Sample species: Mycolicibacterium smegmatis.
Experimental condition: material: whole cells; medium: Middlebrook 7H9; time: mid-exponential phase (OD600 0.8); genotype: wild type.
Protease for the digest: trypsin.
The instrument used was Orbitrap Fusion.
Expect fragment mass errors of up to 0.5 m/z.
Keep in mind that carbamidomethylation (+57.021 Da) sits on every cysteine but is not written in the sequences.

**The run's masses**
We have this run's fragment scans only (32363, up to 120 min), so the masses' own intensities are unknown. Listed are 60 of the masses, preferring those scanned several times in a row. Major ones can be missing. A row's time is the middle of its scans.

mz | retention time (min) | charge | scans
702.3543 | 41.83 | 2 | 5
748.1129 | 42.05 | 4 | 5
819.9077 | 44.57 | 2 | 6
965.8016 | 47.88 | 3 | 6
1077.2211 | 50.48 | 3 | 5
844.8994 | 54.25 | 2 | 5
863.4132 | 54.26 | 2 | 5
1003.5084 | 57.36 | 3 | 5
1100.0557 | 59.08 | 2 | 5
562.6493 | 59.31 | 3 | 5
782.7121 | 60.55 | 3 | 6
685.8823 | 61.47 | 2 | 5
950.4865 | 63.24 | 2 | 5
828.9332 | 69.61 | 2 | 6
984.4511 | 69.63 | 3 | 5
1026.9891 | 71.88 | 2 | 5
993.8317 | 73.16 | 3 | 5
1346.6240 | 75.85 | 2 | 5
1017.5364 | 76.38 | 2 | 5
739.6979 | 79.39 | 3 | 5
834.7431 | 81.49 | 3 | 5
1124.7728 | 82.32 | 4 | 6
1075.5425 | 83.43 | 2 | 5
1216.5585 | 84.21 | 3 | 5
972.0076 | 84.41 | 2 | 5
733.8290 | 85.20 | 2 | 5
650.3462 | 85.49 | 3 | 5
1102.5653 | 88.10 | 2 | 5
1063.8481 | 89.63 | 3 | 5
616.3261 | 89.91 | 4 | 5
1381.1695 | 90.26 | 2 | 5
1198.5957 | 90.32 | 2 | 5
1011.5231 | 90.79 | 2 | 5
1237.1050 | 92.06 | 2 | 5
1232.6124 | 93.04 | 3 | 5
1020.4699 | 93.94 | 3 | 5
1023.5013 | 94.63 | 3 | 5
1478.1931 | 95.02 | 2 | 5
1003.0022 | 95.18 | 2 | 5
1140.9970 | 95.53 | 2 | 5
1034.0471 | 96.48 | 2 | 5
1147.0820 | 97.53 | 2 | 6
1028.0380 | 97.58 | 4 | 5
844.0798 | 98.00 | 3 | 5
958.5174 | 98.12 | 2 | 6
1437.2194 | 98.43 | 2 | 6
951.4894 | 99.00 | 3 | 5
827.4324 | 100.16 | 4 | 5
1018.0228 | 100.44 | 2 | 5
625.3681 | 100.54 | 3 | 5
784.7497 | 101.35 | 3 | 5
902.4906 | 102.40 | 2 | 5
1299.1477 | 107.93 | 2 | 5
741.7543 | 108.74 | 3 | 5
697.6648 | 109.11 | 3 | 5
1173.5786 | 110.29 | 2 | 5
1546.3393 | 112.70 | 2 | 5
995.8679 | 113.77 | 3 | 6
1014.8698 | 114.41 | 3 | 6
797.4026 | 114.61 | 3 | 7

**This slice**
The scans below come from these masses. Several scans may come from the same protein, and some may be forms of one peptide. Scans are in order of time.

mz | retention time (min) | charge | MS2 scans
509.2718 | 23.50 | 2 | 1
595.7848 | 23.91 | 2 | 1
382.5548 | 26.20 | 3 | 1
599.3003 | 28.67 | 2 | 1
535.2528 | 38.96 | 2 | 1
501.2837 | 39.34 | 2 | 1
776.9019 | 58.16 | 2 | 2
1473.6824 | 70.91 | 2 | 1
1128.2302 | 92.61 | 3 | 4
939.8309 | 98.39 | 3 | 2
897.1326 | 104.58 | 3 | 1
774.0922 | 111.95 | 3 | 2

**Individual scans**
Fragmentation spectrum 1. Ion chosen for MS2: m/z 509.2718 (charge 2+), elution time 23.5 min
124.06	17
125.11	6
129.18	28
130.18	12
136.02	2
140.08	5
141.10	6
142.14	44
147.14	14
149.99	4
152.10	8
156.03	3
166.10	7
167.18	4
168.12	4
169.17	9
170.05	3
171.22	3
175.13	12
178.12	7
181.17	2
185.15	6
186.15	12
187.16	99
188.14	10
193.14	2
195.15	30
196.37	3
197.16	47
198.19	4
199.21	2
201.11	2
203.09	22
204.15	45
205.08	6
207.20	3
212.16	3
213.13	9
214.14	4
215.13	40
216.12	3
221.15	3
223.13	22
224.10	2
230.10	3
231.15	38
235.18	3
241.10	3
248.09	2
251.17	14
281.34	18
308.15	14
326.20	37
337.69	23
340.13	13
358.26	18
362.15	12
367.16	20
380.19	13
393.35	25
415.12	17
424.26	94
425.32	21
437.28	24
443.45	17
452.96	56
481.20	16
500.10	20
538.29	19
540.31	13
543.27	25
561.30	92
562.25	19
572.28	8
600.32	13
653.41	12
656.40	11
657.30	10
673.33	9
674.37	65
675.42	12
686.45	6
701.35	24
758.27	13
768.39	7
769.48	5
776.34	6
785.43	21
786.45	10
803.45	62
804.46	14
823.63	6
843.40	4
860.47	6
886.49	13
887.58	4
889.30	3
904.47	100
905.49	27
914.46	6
Sequence: ITEIHGYGK
Confidence in the match: almost certain
Protein: Dihydrolipoyl dehydrogenase (lpd, I7FX95)
Ions assigned: y1-H2O (129.18); Imm-Y (136.02); y1 (147.14); y2-H2O (186.15); a2 (187.16); b2-H2O (197.16); y2 (204.15); b2 (215.13); y5^2 (281.34); b3-H2O or b6^2 (326.20); y6^2 (337.69); y3 (367.16); y4 (424.26); y4+i (425.32); y8^2 (452.96); y5 (561.30); y5+i (562.25); y6 (674.37); y6+i (675.42); y7-H2O (785.43); y7-H2O+i (786.45); y7 (803.45); y7+i (804.46); y8-H2O (886.49); y8-H2O+i (887.58); y8 (904.47); y8+i (905.49)

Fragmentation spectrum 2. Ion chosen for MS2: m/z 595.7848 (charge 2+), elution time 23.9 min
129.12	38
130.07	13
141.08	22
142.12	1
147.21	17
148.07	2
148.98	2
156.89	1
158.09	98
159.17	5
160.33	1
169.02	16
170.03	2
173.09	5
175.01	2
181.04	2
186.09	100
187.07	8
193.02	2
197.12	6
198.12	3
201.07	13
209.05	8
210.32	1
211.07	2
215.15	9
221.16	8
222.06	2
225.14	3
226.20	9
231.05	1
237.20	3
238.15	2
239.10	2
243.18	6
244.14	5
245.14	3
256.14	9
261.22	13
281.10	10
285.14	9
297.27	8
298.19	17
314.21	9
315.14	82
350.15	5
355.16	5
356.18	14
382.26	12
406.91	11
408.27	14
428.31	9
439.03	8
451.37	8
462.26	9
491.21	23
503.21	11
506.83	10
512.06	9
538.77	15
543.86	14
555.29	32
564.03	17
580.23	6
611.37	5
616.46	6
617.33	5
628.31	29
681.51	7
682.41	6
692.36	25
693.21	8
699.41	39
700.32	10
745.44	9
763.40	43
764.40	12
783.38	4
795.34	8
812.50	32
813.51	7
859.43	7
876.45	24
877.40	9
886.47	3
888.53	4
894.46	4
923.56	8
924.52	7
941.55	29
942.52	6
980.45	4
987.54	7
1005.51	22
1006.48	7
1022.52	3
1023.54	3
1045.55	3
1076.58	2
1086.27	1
Sequence: NAEIAHM[+15.9949]FNK
Confidence in the match: almost certain
Protein: Dihydrolipoyl dehydrogenase (lpd, I7FX95)
Ions assigned: y1-H2O (129.12); y1 (147.21); a2 (158.09); b2-NH3 (169.02); b2 (186.09); y2-H2O (243.18); y2 (261.22); b3-H2O (297.27); b3-NH3 (298.19); b3 (315.14); y6^2 (382.26); y3 (408.27); b4 (428.31); y8^2 (503.21); y9^2 (538.77); y4 (555.29); y5 (692.36); y5+i (693.21); y6 (763.40); y6+i (764.40); b7 (783.38); y7-NH3 (859.43); y7 (876.45); y7+i (877.40); y8-H2O (987.54); y8 (1005.51); y8+i (1006.48)

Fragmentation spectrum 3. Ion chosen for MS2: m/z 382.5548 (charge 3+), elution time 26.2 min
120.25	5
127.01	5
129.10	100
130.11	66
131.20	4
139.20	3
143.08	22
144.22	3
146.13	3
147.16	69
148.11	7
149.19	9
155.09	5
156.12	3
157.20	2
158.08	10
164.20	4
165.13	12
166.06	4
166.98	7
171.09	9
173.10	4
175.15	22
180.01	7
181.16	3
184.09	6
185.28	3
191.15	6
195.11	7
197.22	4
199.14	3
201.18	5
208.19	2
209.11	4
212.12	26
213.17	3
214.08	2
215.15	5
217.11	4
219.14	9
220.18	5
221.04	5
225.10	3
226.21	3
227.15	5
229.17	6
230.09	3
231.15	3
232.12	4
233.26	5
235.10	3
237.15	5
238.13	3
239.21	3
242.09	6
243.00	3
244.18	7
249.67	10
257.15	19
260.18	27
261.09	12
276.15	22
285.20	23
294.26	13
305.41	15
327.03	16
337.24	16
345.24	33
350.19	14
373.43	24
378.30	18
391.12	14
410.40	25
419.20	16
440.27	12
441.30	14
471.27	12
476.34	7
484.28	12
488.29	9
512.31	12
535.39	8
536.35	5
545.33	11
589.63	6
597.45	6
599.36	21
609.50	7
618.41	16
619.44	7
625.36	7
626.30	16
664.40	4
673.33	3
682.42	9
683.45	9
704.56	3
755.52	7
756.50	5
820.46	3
Sequence: VAGVHFLM[+15.9949]KK
Confidence in the match: highly likely
Protein: Dihydrolipoyl dehydrogenase (lpd, I7FX95)
Ions assigned: y1-H2O (129.10); a2 (143.08); y1 (147.16); b2 (171.09); y2-H2O (257.15); b4 (327.03); y6^2 (410.40); y8^2 (488.29); y4 (535.39); y5 (682.42)

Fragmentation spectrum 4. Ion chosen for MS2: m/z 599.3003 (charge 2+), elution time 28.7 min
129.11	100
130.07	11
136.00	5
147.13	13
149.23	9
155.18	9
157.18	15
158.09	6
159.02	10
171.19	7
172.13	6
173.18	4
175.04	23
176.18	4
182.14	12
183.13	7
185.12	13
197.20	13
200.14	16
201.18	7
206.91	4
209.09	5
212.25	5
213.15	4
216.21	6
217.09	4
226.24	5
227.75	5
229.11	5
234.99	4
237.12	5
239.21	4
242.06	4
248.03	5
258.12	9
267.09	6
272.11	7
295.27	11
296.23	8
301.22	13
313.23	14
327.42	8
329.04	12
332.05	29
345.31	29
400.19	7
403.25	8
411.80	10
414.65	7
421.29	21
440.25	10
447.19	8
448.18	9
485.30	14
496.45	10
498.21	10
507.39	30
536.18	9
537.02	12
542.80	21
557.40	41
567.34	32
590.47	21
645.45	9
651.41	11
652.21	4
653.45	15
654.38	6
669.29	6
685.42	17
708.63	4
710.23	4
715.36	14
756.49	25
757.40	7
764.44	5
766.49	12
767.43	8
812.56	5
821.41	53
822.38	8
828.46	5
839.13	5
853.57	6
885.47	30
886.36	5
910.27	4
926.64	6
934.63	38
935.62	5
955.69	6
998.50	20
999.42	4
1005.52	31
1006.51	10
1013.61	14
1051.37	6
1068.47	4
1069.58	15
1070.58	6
Sequence: KAIGIDDYM[+15.9949]R
Confidence in the match: almost certain
Protein: Dihydrolipoyl dehydrogenase (lpd, I7FX95)
Ions assigned: y1-H2O (157.18); y1 (175.04); b2-H2O (182.14); b2 (200.14); b3-H2O (295.27); b3 (313.23); y3 (485.30); p-H2O^2 (590.47); a7 (685.42); y5 (715.36); y6 (828.46); y7 (885.47); y7+i (886.36); y8 (998.50); y8+i (999.42); b9-H2O (1005.52); y9 (1069.58); y9+i (1070.58)

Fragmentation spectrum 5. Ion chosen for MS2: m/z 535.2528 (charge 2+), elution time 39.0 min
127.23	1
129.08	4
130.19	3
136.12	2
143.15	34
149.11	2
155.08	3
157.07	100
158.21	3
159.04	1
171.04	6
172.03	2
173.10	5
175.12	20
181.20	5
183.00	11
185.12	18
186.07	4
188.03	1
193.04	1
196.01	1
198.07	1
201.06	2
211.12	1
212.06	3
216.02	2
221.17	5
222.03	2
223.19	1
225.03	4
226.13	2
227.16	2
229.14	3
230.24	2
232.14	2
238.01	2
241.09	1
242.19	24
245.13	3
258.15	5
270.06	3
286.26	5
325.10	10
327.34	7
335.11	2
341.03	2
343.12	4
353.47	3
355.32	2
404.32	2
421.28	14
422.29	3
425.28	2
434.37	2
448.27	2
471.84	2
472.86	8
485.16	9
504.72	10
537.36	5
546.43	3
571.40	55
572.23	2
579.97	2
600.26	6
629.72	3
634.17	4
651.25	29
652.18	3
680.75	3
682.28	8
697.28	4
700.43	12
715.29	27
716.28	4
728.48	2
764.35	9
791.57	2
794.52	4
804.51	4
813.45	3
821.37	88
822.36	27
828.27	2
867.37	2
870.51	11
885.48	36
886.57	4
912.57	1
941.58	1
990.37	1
Compared with scan 4, the neutral mass is about 128.10 Da lighter. Shared peaks include scan 4's y1, y3, y5, y6 and y7. Shifted by that mass: scan 4's b3 to 185.12 (b2 here).
Sequence: AIGIDDYM[+15.9949]R
Confidence in the match: almost certain
Protein: Dihydrolipoyl dehydrogenase (lpd, I7FX95)
Ions assigned: Imm-Y (136.12); a2 (157.07); y1 (175.12); b2 (185.12); b3 (242.19); b4 (355.32); y3 (485.16); y4 (600.26); y5-H2O (697.28); y5 (715.29); y5+i (716.28); y6 (828.27); y7 (885.48); y7+i (886.57)

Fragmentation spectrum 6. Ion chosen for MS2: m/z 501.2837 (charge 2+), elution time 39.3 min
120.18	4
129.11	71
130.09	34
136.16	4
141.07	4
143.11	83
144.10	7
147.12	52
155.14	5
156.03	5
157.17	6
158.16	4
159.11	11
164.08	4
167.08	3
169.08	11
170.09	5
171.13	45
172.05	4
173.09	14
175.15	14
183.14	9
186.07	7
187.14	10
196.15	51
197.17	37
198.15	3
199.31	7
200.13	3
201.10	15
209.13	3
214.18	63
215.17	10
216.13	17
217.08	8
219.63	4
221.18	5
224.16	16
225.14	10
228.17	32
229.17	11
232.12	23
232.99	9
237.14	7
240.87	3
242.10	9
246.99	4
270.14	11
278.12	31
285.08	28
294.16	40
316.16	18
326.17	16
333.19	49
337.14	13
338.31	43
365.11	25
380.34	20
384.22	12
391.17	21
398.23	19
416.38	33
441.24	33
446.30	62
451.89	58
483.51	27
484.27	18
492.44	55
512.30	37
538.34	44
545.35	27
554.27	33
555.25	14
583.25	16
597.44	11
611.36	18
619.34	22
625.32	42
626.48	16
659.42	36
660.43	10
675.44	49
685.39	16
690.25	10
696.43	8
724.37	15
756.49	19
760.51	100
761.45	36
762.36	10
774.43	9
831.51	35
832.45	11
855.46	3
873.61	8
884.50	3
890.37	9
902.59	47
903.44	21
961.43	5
Relative to scan 3, this peptide measures about 144.09 Da lighter. Shared peaks include that scan's b2 and y1. Moved by the same mass, divided by the ion's charge: scan 3's y4 to 391.17 (y3 here), y5 to 538.34 (y4 here), y6^2 to 338.31 (y5^2 here), y8^2 to 416.38 (y7^2 here).
Sequence: VAGVHFLMK
Confidence in the match: almost certain
Protein: Dihydrolipoyl dehydrogenase (lpd, I7FX95)
Ions assigned: Imm-F (120.18); y1-H2O (129.11); a2 (143.11); y1 (147.12); b2 (171.13); b3 (228.17); y2 (278.12); y5^2 (338.31); y3 (391.17); y7^2 (416.38); b5-H2O (446.30); y8^2 (451.89); p-H2O^2 (492.44); y4 (538.34); b6 (611.36); y5 (675.44); a7 (696.43); b7 (724.37); y6 (774.43); y7 (831.51); y7+i (832.45); b8 (855.46); y8-H2O (884.50); y8 (902.59); y8+i (903.44)

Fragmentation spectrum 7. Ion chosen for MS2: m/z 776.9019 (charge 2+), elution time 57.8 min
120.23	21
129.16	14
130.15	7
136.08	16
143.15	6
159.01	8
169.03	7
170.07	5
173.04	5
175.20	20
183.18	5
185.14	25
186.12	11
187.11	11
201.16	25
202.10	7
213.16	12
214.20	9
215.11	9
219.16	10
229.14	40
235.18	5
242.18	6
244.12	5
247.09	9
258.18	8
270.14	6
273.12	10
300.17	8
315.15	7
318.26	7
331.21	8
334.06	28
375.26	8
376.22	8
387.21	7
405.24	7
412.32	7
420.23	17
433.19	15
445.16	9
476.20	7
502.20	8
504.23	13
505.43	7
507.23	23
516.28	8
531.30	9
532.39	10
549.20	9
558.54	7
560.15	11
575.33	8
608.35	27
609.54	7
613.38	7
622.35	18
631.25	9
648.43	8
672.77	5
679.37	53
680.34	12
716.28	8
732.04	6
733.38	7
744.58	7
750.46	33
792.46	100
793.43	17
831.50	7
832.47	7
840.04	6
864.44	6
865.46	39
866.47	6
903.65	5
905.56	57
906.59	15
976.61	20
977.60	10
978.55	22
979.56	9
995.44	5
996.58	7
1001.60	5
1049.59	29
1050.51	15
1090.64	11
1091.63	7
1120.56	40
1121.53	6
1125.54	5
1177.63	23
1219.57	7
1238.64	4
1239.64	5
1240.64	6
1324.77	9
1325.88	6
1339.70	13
Sequence: VEFSNAIIATGSSTR
Confidence in the match: almost certain
Protein: Dihydrolipoyl dehydrogenase (lpd, I7FX95)
Ions assigned: Imm-F (120.23); y1 (175.20); a2 (201.16); b2 (229.14); y2-H2O (258.18); b3 (376.22); y4-NH3 (433.19); b4-H2O (445.16); y5 (507.23); y6 (608.35); y6+i (609.54); b6-NH3 (631.25); b6 (648.43); y7 (679.37); y7+i (680.34); a7 (733.38); y8 (792.46); y8+i (793.43); y9 (905.56); y9+i (906.59); y10 (976.61); y10+i (977.60); y11 (1090.64); y11+i (1091.63); y12 (1177.63); y13 (1324.77); y13+i (1325.88)

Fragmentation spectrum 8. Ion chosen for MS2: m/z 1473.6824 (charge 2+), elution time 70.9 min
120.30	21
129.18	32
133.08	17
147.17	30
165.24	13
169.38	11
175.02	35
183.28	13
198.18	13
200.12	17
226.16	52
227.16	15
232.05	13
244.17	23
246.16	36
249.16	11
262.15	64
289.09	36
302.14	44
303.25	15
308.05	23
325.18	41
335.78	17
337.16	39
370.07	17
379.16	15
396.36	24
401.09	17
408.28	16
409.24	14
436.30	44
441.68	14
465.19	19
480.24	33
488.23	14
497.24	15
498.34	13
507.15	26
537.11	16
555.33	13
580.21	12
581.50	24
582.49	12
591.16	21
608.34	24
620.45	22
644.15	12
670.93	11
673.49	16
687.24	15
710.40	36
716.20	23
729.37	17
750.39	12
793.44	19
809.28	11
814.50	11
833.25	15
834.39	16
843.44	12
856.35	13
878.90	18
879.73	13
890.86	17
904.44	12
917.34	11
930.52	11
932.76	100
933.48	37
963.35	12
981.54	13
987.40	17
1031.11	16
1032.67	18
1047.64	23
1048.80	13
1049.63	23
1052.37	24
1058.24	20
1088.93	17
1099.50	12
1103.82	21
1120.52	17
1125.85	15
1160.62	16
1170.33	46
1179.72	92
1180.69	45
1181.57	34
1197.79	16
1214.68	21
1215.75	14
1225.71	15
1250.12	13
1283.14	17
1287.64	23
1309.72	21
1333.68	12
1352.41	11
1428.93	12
Sequence: ATFCQPQVASFGLTEEQARDEGYDVK
Confidence in the match: highly likely
Protein: Dihydrolipoyl dehydrogenase (lpd, I7FX95)
Ions assigned: Imm-F (120.30); y1-H2O (129.18); y1 (147.17); y2 (246.16); b3-H2O (302.14); b4 (480.24); y5 (581.50); y5+i (582.49); b5-NH3 (591.16); b5 (608.34); b6-H2O (687.24); y6 (710.40); b7 (833.25); a8 (904.44); b8 (932.76); y8 (981.54); y9 (1052.37); y21^2 (1170.33); y11 (1309.72)

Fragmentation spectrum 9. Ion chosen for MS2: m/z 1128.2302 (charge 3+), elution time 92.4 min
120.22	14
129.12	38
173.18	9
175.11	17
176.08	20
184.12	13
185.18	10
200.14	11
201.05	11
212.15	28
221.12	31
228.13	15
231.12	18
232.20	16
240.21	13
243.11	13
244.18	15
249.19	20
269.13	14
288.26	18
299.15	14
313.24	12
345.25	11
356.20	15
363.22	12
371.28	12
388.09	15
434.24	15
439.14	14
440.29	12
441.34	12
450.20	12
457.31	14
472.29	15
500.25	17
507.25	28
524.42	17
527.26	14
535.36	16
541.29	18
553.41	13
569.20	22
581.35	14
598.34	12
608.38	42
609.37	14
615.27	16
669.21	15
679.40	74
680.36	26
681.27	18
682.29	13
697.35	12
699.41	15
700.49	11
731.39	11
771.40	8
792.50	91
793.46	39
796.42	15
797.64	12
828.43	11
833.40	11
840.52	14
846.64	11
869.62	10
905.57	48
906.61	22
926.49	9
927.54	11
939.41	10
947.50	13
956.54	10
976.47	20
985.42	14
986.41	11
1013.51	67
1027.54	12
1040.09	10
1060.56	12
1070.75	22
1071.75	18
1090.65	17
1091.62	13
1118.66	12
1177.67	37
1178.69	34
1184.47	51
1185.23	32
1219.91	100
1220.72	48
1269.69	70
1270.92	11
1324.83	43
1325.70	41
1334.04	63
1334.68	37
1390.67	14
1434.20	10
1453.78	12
Against scan 7, the neutral mass is about 1829.88 Da heavier. Recurring here: that scan's y5, y6, y7, y8, y9, y11, y12 and y13.
Sequence: FTGPNSLEVALNDGGTEKVEFSNAIIATGSSTR
Confidence in the match: almost certain
Protein: Dihydrolipoyl dehydrogenase (lpd, I7FX95)
Ions assigned: y1 (175.11); a2 (221.12); b2 (249.19); y3-H2O (345.25); y3 (363.22); y4 (450.20); b5-NH3 (500.25); y5 (507.25); y6 (608.38); y6+i (609.37); y7 (679.40); y7+i (680.36); b7-H2O (699.41); y8 (792.50); y8+i (793.46); b8-H2O (828.43); y9 (905.57); y9+i (906.61); b9-H2O or y27^3 (927.54); y20^2 (1013.51); y21^2 (1070.75); y11 (1090.65); y11+i (1091.62); y12 (1177.67); y12+i (1178.69); y23^2 (1184.47); y24^2 (1219.91); y13 (1324.83); y13+i (1325.70); y26^2 (1334.04); y14 (1453.78)

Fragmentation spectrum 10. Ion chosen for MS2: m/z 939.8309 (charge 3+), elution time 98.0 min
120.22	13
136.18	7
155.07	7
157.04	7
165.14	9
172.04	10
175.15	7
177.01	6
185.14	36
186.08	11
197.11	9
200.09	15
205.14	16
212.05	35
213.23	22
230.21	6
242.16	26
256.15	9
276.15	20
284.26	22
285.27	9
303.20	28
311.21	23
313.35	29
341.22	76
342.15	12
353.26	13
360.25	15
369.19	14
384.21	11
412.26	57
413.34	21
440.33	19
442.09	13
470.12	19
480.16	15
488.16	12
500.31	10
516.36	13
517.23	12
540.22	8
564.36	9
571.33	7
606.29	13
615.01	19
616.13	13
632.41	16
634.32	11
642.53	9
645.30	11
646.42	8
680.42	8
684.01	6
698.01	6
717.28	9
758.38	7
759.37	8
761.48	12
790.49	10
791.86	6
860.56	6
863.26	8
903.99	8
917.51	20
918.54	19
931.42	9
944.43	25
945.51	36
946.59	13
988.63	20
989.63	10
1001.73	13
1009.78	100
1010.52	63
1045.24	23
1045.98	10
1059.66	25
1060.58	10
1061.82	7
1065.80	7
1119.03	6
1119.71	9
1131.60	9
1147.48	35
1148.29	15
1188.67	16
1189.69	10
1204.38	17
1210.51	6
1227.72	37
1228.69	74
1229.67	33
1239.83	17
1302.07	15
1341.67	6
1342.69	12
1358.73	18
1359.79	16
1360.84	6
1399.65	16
Sequence: VLQAIGFAPNVEGYGLEAAGVELTDRK
Confidence in the match: almost certain
Protein: Dihydrolipoyl dehydrogenase (lpd, I7FX95)
Ions assigned: Imm-F (120.22); Imm-Y (136.18); a2 (185.14); y2 (303.20); b3 (341.22); a4 (384.21); b4 (412.26); b4+i (413.34); b6-H2O (564.36); y5 (632.41); y6 or y14^2 (761.48); y7 (860.56); y17^2 (903.99); y8 (917.51); y9 (988.63); y9+i (989.63); y19^2 (1009.78); y20^2 (1045.24); y10 (1059.66); y10+i (1060.58); y21^2 (1119.03); y22^2 (1147.48); y11 (1188.67); y11+i (1189.69); y13-NH3 (1341.67); y13 (1358.73)

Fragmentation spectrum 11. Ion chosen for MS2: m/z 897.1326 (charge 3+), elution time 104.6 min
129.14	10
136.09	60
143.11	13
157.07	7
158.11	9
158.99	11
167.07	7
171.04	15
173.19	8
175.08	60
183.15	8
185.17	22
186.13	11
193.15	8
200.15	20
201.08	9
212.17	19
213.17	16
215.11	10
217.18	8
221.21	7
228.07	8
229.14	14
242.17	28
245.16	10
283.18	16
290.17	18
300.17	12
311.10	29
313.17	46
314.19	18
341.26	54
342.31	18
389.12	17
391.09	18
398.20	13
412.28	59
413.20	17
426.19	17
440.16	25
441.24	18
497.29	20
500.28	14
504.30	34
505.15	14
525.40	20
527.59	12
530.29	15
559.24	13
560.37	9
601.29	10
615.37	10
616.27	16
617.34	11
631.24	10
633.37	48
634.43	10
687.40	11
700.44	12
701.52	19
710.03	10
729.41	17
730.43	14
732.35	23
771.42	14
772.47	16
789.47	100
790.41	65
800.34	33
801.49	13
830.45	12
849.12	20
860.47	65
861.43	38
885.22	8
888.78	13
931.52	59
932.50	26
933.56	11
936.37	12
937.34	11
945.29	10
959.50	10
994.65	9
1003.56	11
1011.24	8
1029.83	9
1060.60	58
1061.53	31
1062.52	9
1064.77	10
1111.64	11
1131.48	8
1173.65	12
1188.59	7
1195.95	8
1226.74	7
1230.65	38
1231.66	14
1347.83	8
Compared with scan 10, this peptide measures about 128.09 Da lighter. The peaks in common include scan 10's b3 and b4. Moved by the same mass: scan 10's y2 to 175.08 (y1 here), y5 to 504.30 (y4 here), y7 to 732.35 (y6 here), y8 to 789.47 (y7 here), y9 to 860.47 (y8 here).
Sequence: VLQAIGFAPNVEGYGLEAAGVELTDR
Confidence in the match: almost certain
Protein: Dihydrolipoyl dehydrogenase (lpd, I7FX95)
Ions assigned: Imm-Y (136.09); y1-H2O (157.07); y1-NH3 (158.11); y1 (175.08); a2 (185.17); y2 (290.17); a3 (313.17); b3 (341.26); y3 (391.09); b4 (412.28); b4+i (413.20); y4 (504.30); y4+i (505.15); b5 (525.40); y5-H2O (615.37); y5 (633.37); y5+i (634.43); b7 (729.41); y6 (732.35); y7-H2O (771.42); a8 or y7-NH3 (772.47); y7 (789.47); b8 (800.34); b8+i (801.49); y8 (860.47); y8+i (861.43); y9 (931.52); y9+i (932.50); y10 (1060.60); y10+i (1061.53); y11 (1173.65); y12 (1230.65); y12+i (1231.66)

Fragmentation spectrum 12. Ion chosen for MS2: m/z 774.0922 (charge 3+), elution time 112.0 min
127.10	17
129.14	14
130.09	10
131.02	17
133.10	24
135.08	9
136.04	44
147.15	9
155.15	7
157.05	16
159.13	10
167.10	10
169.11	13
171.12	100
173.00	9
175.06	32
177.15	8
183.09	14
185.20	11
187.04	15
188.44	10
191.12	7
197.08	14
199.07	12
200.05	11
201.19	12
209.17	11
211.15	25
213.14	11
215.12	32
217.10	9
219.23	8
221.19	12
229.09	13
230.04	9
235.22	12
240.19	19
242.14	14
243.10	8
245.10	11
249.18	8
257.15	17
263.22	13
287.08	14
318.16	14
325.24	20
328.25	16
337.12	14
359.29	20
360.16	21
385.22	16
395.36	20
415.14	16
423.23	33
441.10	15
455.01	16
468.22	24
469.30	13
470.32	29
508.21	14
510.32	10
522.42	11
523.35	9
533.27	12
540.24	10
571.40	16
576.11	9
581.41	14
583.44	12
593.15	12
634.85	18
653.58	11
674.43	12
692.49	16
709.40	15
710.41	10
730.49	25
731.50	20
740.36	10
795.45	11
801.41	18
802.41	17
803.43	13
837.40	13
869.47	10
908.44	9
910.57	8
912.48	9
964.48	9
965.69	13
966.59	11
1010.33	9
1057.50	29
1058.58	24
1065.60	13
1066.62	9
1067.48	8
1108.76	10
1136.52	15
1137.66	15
Sequence: ELPGSIIIAGAGAIGMEFAYVLK
Confidence in the match: highly likely
Protein: Dihydrolipoyl dehydrogenase (lpd, I7FX95)
Ions assigned: y1-H2O (129.14); Imm-Y (136.04); y1 (147.15); a2 (215.12); y3 (359.29); y4 (522.42); b13^2 (576.11); y6 (740.36); y7 (869.47); y9 (1057.50); y9+i (1058.58)

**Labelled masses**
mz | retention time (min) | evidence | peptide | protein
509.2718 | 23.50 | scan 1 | ITEIHGYGK | lpd
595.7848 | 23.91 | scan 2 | NAEIAHM[+15.9949]FNK | lpd
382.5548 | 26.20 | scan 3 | VAGVHFLM[+15.9949]KK | lpd
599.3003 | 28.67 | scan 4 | KAIGIDDYM[+15.9949]R | lpd
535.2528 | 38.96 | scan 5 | AIGIDDYM[+15.9949]R | lpd
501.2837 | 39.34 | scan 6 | VAGVHFLMK | lpd
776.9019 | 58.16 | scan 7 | VEFSNAIIATGSSTR | lpd
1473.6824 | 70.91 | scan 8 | ATFCQPQVASFGLTEEQARDEGYDVK | lpd
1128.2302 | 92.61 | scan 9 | FTGPNSLEVALNDGGTEKVEFSNAIIATGSSTR | lpd
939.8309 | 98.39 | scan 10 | VLQAIGFAPNVEGYGLEAAGVELTDRK | lpd
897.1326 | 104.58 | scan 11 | VLQAIGFAPNVEGYGLEAAGVELTDR | lpd
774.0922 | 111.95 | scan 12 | ELPGSIIIAGAGAIGMEFAYVLK | lpd

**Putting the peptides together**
- Scans 1, 2, 3, 4, 5, 6, 7, 8, 9, 10, 11 and 12: 12 peptides of Dihydrolipoyl dehydrogenase (lpd, I7FX95). These scans cover residues 55-64, 94-103, 106-147, 169-191, 263-298 and 348-373 of its 464 residues.